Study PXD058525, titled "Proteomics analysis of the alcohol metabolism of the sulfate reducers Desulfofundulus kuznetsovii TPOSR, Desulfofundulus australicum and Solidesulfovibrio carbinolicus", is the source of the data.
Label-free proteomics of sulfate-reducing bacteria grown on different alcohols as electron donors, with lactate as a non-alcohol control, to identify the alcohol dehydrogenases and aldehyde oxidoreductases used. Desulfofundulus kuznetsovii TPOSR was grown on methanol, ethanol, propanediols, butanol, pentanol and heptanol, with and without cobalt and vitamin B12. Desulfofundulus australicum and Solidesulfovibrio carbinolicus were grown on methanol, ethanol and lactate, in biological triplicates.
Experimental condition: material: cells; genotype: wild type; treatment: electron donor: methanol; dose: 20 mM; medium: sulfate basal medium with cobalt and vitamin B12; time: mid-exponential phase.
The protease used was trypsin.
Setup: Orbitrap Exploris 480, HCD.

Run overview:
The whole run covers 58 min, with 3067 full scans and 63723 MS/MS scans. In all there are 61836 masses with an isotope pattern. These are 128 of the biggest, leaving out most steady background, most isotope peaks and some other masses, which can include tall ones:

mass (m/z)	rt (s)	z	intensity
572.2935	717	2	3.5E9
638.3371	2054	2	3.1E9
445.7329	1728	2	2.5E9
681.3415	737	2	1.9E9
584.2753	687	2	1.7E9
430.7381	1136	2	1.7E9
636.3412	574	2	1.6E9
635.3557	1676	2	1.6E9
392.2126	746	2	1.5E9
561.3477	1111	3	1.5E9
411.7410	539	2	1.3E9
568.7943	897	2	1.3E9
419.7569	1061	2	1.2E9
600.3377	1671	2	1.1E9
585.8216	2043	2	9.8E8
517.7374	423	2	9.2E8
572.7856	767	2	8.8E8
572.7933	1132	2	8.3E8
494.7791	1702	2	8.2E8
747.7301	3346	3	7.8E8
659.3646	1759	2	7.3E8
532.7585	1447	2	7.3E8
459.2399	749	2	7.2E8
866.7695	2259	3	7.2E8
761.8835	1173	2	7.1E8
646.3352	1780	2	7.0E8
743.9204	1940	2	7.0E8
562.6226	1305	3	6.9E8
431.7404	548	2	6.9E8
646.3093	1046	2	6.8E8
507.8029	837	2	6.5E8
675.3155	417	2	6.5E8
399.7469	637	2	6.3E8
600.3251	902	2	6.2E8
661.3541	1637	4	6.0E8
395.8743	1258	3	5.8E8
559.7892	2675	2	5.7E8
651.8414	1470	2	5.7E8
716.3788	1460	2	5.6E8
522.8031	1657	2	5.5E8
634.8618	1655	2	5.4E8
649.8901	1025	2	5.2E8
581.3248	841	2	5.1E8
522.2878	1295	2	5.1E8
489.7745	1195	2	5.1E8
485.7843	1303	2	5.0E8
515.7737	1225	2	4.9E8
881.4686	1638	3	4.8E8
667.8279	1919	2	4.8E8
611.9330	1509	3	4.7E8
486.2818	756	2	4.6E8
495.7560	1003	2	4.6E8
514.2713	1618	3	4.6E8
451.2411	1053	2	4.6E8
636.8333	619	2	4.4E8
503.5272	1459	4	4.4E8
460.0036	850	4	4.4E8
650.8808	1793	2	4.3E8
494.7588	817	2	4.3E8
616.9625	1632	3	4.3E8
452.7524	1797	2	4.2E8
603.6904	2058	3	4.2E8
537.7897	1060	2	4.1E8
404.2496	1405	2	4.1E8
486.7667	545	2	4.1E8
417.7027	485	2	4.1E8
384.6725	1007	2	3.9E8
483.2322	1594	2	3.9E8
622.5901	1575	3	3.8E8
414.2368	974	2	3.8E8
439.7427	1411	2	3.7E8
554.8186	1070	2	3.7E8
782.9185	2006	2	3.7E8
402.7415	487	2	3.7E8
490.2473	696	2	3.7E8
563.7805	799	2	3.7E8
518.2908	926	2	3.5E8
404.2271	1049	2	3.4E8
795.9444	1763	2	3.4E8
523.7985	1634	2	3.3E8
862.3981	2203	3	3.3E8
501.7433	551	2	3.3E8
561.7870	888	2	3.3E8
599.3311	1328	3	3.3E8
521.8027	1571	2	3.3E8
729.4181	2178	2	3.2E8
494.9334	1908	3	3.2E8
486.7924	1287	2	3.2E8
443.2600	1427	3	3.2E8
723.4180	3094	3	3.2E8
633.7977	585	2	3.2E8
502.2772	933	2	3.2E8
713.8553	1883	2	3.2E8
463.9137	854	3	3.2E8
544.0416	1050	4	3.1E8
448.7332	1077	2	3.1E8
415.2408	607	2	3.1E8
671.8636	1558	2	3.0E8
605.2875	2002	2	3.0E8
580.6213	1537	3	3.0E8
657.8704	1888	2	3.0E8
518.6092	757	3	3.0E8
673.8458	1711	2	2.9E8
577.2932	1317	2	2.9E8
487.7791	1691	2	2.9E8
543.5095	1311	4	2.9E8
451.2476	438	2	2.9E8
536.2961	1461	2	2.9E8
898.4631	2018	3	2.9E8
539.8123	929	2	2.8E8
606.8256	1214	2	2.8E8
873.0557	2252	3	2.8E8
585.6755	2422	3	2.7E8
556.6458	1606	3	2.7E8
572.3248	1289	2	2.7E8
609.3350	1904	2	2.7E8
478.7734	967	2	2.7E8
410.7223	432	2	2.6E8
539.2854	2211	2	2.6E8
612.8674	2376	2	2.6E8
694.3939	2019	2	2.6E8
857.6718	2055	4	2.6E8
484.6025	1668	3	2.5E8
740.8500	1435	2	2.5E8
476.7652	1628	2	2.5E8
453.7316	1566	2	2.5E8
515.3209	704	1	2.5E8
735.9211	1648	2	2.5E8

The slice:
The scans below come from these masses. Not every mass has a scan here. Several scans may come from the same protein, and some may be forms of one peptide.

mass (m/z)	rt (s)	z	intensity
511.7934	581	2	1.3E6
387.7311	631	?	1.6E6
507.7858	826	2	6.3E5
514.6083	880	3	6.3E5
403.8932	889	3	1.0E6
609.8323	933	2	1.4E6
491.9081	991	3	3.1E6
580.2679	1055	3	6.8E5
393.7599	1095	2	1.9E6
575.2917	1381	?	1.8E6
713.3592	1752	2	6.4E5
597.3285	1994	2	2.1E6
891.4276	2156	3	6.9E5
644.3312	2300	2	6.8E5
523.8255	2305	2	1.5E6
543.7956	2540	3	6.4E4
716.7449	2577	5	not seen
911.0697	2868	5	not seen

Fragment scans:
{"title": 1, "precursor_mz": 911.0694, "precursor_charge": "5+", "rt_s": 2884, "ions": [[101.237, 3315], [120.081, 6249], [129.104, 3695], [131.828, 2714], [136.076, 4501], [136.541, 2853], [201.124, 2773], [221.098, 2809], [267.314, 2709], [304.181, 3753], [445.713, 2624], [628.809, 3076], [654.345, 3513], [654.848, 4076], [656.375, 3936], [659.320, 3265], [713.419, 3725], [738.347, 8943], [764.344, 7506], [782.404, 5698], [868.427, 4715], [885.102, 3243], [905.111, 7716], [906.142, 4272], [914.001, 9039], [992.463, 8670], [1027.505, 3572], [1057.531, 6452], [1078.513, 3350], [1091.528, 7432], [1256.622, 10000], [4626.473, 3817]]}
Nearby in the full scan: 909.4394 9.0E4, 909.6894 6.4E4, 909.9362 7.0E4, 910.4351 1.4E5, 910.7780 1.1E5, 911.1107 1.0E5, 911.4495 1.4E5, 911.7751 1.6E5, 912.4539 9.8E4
Explained peaks: no assignments
Possible identities: unassigned

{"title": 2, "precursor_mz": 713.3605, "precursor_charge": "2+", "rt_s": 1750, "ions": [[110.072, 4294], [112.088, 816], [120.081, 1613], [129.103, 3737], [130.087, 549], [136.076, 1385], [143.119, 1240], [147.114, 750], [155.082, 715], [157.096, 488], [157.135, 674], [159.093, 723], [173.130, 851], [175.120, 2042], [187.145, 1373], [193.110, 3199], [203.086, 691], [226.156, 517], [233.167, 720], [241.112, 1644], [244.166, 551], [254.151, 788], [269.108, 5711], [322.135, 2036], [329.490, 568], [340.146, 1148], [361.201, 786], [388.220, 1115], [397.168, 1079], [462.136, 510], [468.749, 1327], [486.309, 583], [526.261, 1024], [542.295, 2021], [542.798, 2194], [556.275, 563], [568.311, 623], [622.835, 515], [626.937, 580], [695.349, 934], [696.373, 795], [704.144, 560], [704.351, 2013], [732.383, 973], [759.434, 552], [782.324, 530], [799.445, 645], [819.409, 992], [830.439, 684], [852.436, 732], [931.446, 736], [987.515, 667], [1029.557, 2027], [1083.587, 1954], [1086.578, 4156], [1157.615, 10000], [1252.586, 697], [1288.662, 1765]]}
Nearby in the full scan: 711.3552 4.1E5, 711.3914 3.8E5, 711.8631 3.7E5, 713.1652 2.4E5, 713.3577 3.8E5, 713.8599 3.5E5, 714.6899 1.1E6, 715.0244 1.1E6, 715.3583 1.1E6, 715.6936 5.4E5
Explained peaks:
m/z 1157.615: y12
m/z 269.108: b2
m/z 110.072: imm(H)
m/z 1086.578: y11
m/z 175.120: y1
m/z 322.135: b3-H2O
m/z 1029.557: y10
m/z 704.351: p-H2O²⁺
m/z 1288.662: y13
m/z 241.112: a2
m/z 340.146: b3
m/z 397.168: b4
m/z 819.409: y8
m/z 732.383: y7
m/z 112.088: imm(R-NH3)
m/z 361.201: y2
m/z 159.093: imm(W)
m/z 155.082: GP internal
m/z 203.086: MA internal
Possible identities:
- HMAGPLSGLSGGWR: 0.99

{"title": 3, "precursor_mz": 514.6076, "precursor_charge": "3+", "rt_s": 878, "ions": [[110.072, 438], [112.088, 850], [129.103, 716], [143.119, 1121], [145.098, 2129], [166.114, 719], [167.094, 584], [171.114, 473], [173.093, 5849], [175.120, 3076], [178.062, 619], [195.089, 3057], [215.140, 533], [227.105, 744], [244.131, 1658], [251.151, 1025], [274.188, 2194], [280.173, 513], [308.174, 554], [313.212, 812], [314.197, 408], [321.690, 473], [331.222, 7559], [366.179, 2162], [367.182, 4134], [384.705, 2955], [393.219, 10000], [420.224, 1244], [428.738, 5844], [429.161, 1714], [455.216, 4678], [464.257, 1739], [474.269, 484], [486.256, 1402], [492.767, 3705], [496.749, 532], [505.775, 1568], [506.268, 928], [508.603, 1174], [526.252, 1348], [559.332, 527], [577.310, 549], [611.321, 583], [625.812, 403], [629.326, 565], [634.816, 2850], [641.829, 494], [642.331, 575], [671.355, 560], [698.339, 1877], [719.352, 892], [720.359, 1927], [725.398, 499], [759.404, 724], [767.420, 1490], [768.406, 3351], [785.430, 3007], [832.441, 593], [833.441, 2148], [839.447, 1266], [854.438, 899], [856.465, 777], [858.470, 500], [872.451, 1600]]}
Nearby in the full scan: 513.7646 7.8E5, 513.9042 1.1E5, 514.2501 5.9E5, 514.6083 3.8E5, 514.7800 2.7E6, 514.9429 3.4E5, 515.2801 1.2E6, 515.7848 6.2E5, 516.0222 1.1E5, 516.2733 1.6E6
Explained peaks:
m/z 393.219: b7²⁺
m/z 768.406: b7-NH3
m/z 175.120: y1
m/z 785.430: b7
m/z 384.705: b7-NH3²⁺
m/z 634.816: b11²⁺
m/z 274.188: y2
m/z 767.420: b7-H2O
m/z 508.603: p-H2O³⁺
m/z 112.088: imm(R-NH3)
m/z 642.331: y11-NH3²⁺ 13C
m/z 577.310: b10²⁺
m/z 215.140: a2
m/z 641.829: y11-NH3²⁺
m/z 321.690: y5²⁺
m/z 625.812: b11-H2O²⁺
Possible identities:
- EIESLRGDRPDVR: 0.85

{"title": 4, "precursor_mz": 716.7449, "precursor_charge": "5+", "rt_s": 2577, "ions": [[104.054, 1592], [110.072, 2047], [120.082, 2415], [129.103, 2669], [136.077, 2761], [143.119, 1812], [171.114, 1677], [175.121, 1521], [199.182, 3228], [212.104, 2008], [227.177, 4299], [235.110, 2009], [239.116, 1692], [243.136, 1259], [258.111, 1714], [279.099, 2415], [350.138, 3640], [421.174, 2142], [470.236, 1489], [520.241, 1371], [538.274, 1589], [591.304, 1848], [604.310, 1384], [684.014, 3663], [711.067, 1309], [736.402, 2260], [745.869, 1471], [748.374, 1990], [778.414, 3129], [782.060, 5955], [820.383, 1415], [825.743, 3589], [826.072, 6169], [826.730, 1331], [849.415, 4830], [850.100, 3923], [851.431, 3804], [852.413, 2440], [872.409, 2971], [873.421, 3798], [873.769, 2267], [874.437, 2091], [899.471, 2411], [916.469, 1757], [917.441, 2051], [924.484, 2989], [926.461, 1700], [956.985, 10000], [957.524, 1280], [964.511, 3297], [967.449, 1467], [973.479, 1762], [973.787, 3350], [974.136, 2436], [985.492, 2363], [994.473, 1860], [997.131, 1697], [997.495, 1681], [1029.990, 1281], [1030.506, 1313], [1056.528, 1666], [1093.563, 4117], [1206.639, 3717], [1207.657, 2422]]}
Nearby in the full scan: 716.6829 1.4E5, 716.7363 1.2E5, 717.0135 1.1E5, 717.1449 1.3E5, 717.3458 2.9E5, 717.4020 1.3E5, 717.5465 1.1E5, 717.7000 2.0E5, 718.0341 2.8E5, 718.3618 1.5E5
Explained peaks:
m/z 826.072: y22³⁺ 13C
m/z 782.060: y21³⁺
m/z 849.415: y23³⁺
m/z 350.138: b3
m/z 825.743: y22³⁺
m/z 872.409: y7
m/z 136.077: imm(Y)
m/z 852.413: y15-H2O²⁺
m/z 279.099: b2
m/z 985.492: y8
m/z 421.174: b4
m/z 917.441: y16-NH3²⁺
m/z 110.072: imm(H)
m/z 748.374: y20³⁺
m/z 994.473: y17²⁺
m/z 973.479: y27³⁺
m/z 258.111: DAA internal
m/z 997.131: y28³⁺
m/z 1056.528: y9
m/z 104.054: imm(M)
m/z 538.274: y4
m/z 175.121: y1
m/z 520.241: b5
m/z 1029.990: y18²⁺
Possible identities:
- YDAAVAAGDEAAMTALAHEQASLEHALGYNPEHR: 0.90

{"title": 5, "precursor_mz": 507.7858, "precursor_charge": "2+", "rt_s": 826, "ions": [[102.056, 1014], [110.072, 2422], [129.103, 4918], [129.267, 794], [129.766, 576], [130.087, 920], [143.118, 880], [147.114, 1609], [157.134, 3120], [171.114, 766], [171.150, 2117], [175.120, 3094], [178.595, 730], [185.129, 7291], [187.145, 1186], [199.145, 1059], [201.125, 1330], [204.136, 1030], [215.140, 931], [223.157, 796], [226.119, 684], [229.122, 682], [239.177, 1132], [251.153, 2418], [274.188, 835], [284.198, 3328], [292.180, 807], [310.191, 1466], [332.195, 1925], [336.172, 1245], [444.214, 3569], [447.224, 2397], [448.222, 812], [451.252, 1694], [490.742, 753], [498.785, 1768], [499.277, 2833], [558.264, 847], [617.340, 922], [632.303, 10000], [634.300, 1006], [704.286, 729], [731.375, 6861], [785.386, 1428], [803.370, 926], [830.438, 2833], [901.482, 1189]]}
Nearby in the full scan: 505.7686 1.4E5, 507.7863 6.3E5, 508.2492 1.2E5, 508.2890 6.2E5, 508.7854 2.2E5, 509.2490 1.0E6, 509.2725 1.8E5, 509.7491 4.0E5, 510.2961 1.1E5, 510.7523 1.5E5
Explained peaks:
m/z 632.303: y7
m/z 185.129: b2
m/z 731.375: y8
m/z 129.103: y1-H2O
m/z 284.198: b3
m/z 157.134: a2
m/z 499.277: p-NH3²⁺
m/z 830.438: y9
m/z 447.224: y5
m/z 171.150: VV-CO internal
m/z 332.195: y4
m/z 498.785: p-H2O²⁺
m/z 147.114: y1
m/z 901.482: y10
m/z 199.145: VV internal
m/z 204.136: y2
m/z 130.087: y1-NH3
m/z 143.118: AV-CO internal
m/z 558.264: y6-NH3
m/z 171.114: AV internal
Possible identities:
- LAVVGQN(deam)GAGK: 0.99

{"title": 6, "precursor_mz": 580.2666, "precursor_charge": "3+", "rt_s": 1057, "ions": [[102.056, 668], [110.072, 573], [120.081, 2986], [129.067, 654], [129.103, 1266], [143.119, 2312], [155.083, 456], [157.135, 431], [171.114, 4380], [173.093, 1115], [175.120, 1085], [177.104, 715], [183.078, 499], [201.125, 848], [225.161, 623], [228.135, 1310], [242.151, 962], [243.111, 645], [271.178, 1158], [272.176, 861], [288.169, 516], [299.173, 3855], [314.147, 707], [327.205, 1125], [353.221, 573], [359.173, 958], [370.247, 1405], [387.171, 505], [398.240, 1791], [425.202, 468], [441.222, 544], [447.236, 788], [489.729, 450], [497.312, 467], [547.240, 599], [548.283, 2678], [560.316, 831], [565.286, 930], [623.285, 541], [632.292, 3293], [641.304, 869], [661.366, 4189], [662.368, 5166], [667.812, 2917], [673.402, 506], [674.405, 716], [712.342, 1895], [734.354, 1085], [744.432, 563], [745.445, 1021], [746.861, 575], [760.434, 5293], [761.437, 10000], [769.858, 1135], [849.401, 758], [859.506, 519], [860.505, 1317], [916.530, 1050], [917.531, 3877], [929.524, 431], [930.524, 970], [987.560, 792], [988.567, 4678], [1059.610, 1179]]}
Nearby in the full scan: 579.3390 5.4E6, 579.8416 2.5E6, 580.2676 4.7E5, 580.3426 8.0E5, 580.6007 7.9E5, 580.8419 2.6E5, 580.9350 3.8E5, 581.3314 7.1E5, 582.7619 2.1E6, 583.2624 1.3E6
Explained peaks:
m/z 632.292: y11²⁺
m/z 120.081: imm(F)
m/z 667.812: y12²⁺
m/z 712.342: y6
m/z 769.858: y14²⁺
m/z 173.093: a2
m/z 175.120: y1
m/z 641.304: y5
m/z 849.401: y7
m/z 102.056: a1
m/z 547.240: y9²⁺
m/z 110.072: imm(H)
m/z 441.222: y3
m/z 387.171: b4-H2O
m/z 183.078: b2-H2O
m/z 425.202: y7²⁺
m/z 489.729: y8²⁺
Possible identities:
- EAGFAGLDEHAAEHER: 0.99
Probable co-eluting peptide: VAAGVVITNASR, 2+, precursor 579.34. Ions: b2 171.114, b3 242.151, b4 299.173, b5 398.240, y4 447.236, b6 497.312, y5 548.283, y6 661.366, y7 760.434, y8 859.506, y9 916.530, y10 987.560

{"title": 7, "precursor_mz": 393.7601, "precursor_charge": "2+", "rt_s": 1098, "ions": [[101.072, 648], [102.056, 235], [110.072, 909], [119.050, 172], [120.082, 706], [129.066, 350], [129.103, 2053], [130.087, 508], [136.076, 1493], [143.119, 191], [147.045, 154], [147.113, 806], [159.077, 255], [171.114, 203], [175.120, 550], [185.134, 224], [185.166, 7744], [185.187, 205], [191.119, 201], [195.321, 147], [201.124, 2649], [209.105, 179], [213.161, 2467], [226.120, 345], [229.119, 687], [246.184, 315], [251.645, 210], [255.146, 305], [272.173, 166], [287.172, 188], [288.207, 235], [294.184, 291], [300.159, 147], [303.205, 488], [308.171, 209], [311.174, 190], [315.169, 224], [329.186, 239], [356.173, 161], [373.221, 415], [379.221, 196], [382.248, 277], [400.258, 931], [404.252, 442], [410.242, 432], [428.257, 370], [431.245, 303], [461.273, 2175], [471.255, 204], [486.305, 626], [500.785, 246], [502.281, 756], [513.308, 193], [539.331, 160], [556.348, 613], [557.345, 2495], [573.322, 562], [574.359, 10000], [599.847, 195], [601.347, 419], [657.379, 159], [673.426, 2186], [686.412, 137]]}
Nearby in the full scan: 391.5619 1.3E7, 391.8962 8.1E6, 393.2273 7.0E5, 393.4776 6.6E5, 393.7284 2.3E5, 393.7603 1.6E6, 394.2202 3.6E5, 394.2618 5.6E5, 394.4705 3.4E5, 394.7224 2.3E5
Explained peaks:
m/z 574.359: y6
m/z 185.166: a2
m/z 213.161: b2
m/z 673.426: y7
m/z 461.273: y5
m/z 129.103: y1-H2O
m/z 147.113: y1
m/z 556.348: y6-H2O
m/z 130.087: y1-NH3
m/z 303.205: y3
m/z 404.252: y4
m/z 246.184: y2
m/z 159.077: GT internal
m/z 329.186: LGTG internal
m/z 315.169: GTGV internal
m/z 171.114: LG internal
m/z 143.119: LG-CO internal
Possible identities:
- LVLGTGVK: 0.99
Probable co-eluting peptide: DIALTPR, 2+, precursor 393.23. Ions: y1 175.120, b2 229.119, y2 272.173, b3 300.159, y3 373.221, y4 486.305, y5 557.345

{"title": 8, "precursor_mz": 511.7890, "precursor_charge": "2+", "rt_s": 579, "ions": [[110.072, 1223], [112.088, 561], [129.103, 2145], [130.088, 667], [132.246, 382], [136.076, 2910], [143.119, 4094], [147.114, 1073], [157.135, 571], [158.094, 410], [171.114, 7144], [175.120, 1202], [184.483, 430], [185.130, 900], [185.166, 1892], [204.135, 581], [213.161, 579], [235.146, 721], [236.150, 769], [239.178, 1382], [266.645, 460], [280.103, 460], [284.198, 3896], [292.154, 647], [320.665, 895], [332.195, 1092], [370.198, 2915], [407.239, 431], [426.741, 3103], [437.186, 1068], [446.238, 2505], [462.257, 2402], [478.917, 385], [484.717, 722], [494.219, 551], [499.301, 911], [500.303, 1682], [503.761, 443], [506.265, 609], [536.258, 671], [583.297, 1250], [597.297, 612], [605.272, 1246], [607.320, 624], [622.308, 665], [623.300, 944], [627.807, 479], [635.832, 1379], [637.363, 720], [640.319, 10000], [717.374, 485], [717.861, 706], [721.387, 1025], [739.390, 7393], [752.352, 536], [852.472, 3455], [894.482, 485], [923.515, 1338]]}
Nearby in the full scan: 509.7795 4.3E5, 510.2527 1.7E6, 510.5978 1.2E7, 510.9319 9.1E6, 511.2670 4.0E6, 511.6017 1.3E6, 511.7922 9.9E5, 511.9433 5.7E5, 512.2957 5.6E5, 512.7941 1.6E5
Explained peaks:
m/z 640.319: y7
m/z 739.390: y8
m/z 171.114: b2
m/z 143.119: a2
m/z 284.198: b3
m/z 852.472: y9
m/z 426.741: y9²⁺
m/z 370.198: y8²⁺
m/z 446.238: y5
m/z 462.257: y10²⁺
m/z 129.103: y1-H2O
m/z 185.166: LV-CO internal
m/z 923.515: y10
m/z 583.297: y6
m/z 110.072: imm(H)
m/z 332.195: y4
m/z 147.114: y1
m/z 185.130: AL internal
m/z 320.665: y7²⁺
m/z 130.088: y1-NH3
m/z 292.154: y6²⁺
m/z 204.135: y2
m/z 213.161: LV internal
m/z 157.135: AL-CO internal
m/z 407.239: LVGH internal
Possible identities:
- VALVGHNGAGK: 0.90

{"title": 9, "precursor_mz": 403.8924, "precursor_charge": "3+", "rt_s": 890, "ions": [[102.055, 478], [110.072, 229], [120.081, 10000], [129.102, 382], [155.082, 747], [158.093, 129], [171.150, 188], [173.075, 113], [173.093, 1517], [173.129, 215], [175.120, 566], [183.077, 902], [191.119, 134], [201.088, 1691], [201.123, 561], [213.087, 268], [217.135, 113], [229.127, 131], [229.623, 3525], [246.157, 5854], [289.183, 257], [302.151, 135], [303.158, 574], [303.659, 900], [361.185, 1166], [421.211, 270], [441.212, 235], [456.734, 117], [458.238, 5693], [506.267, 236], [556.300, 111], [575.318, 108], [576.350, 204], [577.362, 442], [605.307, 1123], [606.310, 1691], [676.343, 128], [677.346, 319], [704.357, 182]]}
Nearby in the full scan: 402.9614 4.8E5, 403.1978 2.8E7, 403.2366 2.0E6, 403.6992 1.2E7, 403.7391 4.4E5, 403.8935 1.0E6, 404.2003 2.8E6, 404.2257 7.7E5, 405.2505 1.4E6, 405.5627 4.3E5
Explained peaks:
m/z 246.157: y2
m/z 175.120: y1
m/z 102.055: imm(E)
m/z 421.211: y7²⁺
m/z 506.267: y9²⁺
m/z 110.072: imm(H)
m/z 171.150: a2
m/z 704.357: y6
m/z 158.093: y1-NH3
m/z 456.734: y8²⁺
m/z 575.318: y5
Possible identities:
- VVVAHEDITAR: 0.99
Probable co-eluting peptide: EAFPDAR, 2+, precursor 403.20. Ions: b2 201.088, y3 361.185, y4 458.238, y5 605.307, y6 676.343

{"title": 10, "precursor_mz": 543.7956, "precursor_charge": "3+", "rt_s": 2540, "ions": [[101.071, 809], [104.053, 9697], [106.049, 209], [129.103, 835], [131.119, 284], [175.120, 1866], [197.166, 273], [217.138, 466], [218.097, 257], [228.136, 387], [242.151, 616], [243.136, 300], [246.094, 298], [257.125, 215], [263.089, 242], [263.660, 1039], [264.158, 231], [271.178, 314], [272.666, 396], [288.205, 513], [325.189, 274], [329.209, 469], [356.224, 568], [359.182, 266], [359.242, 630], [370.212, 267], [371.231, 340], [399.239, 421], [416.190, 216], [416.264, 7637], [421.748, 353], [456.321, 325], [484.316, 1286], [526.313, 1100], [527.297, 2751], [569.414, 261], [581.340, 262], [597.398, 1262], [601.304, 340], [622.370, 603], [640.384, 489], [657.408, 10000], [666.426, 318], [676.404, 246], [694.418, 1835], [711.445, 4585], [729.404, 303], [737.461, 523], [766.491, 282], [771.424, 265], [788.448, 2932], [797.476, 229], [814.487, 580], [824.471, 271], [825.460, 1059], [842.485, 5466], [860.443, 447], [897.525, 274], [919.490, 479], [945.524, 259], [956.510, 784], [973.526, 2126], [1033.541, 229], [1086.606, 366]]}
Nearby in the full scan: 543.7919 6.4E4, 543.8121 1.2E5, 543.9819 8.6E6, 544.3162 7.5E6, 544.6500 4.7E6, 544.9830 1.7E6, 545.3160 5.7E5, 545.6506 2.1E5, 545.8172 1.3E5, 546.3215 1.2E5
Explained peaks: no assignments
Possible identities: none found
Part of the spectrum fits: KIEILNMMLQGALR, 3+, precursor 543.98. Ions: y1 175.120, y2 288.205, y3 359.242, b3 371.231, y4 416.264, b4 484.316, b5 597.398, y6 657.408, b6 711.445, y7 788.448, b7 842.485, y8 919.490, b8 973.526, b9 1086.606

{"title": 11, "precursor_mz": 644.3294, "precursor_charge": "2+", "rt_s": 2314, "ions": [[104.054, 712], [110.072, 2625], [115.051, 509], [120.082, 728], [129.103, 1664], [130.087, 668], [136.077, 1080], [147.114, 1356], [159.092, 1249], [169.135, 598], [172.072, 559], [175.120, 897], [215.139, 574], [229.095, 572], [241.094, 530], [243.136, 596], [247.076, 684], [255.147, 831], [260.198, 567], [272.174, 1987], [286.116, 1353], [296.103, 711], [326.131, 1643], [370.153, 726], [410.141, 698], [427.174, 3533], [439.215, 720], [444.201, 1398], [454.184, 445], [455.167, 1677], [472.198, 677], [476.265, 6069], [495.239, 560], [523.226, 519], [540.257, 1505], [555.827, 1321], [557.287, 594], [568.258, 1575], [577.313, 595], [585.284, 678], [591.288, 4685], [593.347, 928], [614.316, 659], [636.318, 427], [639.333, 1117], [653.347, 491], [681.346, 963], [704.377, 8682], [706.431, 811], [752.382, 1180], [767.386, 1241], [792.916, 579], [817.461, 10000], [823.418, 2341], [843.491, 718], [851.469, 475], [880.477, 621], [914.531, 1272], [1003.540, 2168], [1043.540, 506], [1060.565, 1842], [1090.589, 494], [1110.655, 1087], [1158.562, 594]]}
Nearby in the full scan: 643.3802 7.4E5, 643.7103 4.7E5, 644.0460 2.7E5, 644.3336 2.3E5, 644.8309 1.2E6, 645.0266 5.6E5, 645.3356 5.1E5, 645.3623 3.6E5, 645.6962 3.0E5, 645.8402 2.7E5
Explained peaks: no assignments
Possible identities: unknown
Part of the spectrum fits: GGNGWLLDGFPR, 2+, precursor 644.83. Ions: b2 115.051, y1 175.120, b3 229.095, y2 272.174, b4 286.116, y4 476.265, y5 591.288, y6 704.377, y7 817.461, y8 1003.540

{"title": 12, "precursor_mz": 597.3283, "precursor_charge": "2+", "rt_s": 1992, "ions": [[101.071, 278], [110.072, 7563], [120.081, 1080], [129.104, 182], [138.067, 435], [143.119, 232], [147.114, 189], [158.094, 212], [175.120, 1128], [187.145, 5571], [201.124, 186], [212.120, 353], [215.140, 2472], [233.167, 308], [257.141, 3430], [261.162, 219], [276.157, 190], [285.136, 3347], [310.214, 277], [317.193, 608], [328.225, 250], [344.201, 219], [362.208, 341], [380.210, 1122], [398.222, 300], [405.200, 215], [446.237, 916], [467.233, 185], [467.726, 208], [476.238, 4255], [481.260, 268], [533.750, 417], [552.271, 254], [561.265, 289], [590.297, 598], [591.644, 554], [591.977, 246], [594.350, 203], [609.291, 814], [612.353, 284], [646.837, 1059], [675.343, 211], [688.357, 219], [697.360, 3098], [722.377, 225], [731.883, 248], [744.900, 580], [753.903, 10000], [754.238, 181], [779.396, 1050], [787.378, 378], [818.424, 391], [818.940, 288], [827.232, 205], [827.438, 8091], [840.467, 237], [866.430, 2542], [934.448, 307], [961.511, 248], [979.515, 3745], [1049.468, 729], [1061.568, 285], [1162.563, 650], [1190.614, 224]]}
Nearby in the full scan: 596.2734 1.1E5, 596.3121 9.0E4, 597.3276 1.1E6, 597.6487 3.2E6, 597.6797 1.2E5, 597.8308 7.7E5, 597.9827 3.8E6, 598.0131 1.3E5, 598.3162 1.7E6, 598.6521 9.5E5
Explained peaks:
m/z 187.145: a2
m/z 979.515: y9
m/z 866.430: y8
m/z 215.140: b2
m/z 120.081: imm(F)
m/z 779.396: y7
m/z 609.291: y5
m/z 310.214: b3-H2O
m/z 481.260: y9-H2O²⁺
m/z 552.271: y4
m/z 328.225: b3
m/z 961.511: y9-H2O
m/z 722.377: y6
m/z 405.200: y3
m/z 276.157: y2
m/z 147.114: y1
m/z 129.104: y1-H2O
Possible identities:
- TILSGLGFEEK: 0.99
Probable co-eluting peptide: HFLTILDFSRDEAAR, 3+, precursor 597.65. Ions: y1 175.120, b2 285.136, y3 317.193, b3 398.222, y4 446.237, y5 561.265, b5 612.353, b7 840.467

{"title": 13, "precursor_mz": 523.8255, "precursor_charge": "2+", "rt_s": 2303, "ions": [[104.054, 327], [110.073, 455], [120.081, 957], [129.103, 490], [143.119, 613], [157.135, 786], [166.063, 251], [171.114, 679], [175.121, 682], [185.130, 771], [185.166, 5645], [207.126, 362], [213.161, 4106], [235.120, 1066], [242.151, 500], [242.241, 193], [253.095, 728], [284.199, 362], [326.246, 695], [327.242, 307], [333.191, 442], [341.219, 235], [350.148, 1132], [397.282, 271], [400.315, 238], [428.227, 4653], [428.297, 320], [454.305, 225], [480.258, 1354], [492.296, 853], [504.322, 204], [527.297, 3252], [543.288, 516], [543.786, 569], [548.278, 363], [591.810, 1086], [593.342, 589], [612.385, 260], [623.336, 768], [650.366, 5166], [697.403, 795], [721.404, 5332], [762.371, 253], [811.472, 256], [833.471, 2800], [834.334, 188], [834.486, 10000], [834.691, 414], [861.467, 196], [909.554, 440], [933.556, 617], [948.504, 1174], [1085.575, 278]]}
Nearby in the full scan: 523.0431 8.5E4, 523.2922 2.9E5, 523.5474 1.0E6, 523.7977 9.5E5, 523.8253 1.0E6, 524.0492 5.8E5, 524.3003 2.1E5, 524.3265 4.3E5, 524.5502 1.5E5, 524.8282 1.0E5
Explained peaks:
m/z 834.486: y8
m/z 185.166: a2
m/z 721.404: y7
m/z 650.366: y6
m/z 213.161: b2
m/z 480.258: y4
m/z 120.081: imm(F)
m/z 157.135: LA-CO internal
m/z 185.130: LA internal
m/z 326.246: b3
m/z 175.121: y1
m/z 171.114: GL internal
m/z 933.556: y9
m/z 143.119: GL-CO internal
m/z 593.342: y5
m/z 242.151: LAG internal
m/z 333.191: y3
m/z 284.199: VLA internal
m/z 397.282: b4
m/z 341.219: VLAG internal
m/z 454.305: b5
Possible identities:
- LVLAGLFSAR: 0.99
Probable co-eluting peptide: RGVDVLGIVPHDPIMFAVR, 4+, precursor 523.55. Ions: b4 428.227, y4 492.296, b5 527.297, y5 623.336, b7 697.403, y7 833.471, b9 909.554, y8 948.504

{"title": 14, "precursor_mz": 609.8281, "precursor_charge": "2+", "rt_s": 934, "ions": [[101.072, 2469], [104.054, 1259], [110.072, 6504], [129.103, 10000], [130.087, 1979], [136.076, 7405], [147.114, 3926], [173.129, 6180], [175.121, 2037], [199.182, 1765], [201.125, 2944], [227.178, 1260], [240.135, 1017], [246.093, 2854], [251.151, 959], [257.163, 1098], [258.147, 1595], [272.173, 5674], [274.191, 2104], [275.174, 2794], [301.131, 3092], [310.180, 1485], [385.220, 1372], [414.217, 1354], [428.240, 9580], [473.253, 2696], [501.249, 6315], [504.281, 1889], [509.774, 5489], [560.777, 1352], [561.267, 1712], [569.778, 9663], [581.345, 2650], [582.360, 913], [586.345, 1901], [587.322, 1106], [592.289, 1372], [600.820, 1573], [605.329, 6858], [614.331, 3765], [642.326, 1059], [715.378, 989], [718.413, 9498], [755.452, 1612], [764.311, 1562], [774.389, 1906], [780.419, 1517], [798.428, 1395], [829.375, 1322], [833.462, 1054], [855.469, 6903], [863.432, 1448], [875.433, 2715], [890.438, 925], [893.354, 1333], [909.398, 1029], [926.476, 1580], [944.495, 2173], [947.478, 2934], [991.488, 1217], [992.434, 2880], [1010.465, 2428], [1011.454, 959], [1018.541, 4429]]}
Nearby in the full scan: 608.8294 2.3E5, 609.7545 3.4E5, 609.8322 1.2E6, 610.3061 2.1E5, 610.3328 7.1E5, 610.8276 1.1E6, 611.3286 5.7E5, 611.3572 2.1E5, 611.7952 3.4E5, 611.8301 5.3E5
Explained peaks:
m/z 129.103: y1-H2O
m/z 428.240: y7²⁺
m/z 718.413: y6
m/z 136.076: imm(Y)
m/z 855.469: y7
m/z 605.329: y5
m/z 110.072: imm(H)
m/z 501.249: b4
m/z 173.129: a2
m/z 509.774: y8²⁺
m/z 1018.541: y8
m/z 147.114: y1
m/z 614.331: b5
m/z 301.131: YH internal
m/z 201.125: b2
m/z 275.174: y2
m/z 473.253: a4
m/z 101.072: imm(Q)
m/z 944.495: b8
m/z 130.087: y1-NH3
m/z 504.281: y4
m/z 258.147: y2-NH3
m/z 926.476: b8-H2O
m/z 600.820: p-H2O²⁺
m/z 798.428: b7-H2O
m/z 385.220: y3-H2O
m/z 414.217: LYH internal
m/z 587.322: y5-H2O
m/z 257.163: y2-H2O
m/z 715.378: b6
m/z 251.151: HL internal
Possible identities:
- SLYHLTTQQK: 0.99

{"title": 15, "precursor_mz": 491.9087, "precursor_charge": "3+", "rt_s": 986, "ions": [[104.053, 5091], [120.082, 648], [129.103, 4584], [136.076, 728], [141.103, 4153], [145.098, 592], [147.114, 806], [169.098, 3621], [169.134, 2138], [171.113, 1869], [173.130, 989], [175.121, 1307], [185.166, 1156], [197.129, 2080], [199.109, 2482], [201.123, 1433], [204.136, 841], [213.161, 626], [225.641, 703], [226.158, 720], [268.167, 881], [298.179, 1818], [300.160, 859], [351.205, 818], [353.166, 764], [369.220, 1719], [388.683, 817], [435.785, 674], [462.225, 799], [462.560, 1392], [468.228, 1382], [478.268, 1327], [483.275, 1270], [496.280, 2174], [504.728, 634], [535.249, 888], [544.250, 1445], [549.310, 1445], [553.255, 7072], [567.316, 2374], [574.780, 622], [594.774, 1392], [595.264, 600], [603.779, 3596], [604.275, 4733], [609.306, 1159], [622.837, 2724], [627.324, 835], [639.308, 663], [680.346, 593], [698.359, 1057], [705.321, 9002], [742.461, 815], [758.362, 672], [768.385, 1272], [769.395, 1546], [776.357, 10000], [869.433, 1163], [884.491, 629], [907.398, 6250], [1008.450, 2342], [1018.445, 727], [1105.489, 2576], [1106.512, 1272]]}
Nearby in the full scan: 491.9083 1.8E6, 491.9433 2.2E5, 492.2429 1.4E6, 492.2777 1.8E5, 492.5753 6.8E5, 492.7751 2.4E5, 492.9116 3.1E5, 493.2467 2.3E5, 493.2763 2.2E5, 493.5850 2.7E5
Explained peaks: no assignments
Possible identities: no reliable match

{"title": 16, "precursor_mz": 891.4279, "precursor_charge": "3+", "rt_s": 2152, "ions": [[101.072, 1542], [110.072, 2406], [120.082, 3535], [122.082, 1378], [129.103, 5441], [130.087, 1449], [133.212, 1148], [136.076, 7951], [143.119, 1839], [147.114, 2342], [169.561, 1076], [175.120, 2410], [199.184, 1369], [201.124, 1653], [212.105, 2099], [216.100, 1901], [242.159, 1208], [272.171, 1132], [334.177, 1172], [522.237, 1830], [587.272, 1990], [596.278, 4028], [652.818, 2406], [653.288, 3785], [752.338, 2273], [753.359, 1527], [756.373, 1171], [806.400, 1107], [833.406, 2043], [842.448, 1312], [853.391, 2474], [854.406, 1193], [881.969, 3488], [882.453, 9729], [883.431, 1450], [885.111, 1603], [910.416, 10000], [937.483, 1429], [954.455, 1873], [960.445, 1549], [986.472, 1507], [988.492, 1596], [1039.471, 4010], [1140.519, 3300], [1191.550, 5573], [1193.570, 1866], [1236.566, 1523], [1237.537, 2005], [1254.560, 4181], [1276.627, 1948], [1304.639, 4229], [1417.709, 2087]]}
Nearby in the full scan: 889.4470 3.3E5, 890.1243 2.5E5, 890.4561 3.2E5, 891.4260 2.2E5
Explained peaks:
m/z 910.416: y8
m/z 136.076: imm(Y)
m/z 1191.550: b10
m/z 1304.639: b11
m/z 1254.560: y11
m/z 596.278: b10²⁺
m/z 1039.471: y9
m/z 120.082: imm(F)
m/z 1140.519: y10
m/z 853.391: y7
m/z 175.120: y1
m/z 110.072: imm(H)
m/z 652.818: b11²⁺
m/z 752.338: y6
m/z 1417.709: b12
m/z 833.406: b7
m/z 1237.537: y11-NH3
m/z 587.272: b10-H2O²⁺
m/z 216.100: SQ internal
m/z 143.119: a2
m/z 522.237: y4
m/z 201.124: TV internal
m/z 960.445: b17²⁺
m/z 101.072: imm(Q)
m/z 334.177: b3
Possible identities:
- LGYFSQHQTEILNTEGTVMSEMR via the M+1 peak: 0.99

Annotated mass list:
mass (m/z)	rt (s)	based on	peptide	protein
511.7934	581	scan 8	VALVGHNGAGK	ABC transporter ATP-binding protein (A0A4P6HLX5)
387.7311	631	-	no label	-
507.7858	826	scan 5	LAVVGQN(deam)GAGK	ABC transporter ATP-binding protein (A0A4P6HLX5)
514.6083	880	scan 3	EIESLRGDRPDVR	ABC transporter ATP-binding protein (A0A4P6HLX5)
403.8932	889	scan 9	VVVAHEDITAR	diguanylate cyclase (A0A4P6HH99)
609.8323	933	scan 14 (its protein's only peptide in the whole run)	SLYHLTTQQK	Beta protein (A0A4P6HH64) (rests on one peptide)
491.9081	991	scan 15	no label	-
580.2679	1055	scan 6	EAGFAGLDEHAAEHER	diguanylate cyclase (A0A4P6HH99)
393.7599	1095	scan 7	LVLGTGVK	ABC transporter ATP-binding protein (A0A4P6HLX5)
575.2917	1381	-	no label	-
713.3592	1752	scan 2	HMAGPLSGLSGGWR	ABC transporter ATP-binding protein (A0A4P6HLX5)
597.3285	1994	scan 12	TILSGLGFEEK	ABC transporter ATP-binding protein (A0A4P6HLX5)
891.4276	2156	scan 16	LGYFSQHQTEILNTEGTVMSEMR via the M+1 peak	ABC transporter ATP-binding protein (A0A4P6HLX5)
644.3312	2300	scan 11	no label	-
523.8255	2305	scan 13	LVLAGLFSAR	ABC transporter ATP-binding protein (A0A4P6HLX5)
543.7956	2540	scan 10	no label	-
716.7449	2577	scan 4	YDAAVAAGDEAAMTALAHEQASLEHALGYNPEHR	ABC transporter ATP-binding protein (A0A4P6HLX5)
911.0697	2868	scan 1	no label	-

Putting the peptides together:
- Scans 2, 3, 4, 5, 7, 8, 12, 13 and 16: 9 peptides of ABC transporter ATP-binding protein (C3Y92_13575, A0A4P6HLX5, Solidesulfovibrio carbinolicus). These scans cover residues 32-42, 102-135, 138-162, 296-308, 356-366, 384-414 and 455-464 of its 666 residues.
- Scans 6 and 9: 2 peptides of diguanylate cyclase (C3Y92_00810, A0A4P6HH99, Solidesulfovibrio carbinolicus). These scans cover residues 345-355 and 621-636 of its 693 residues.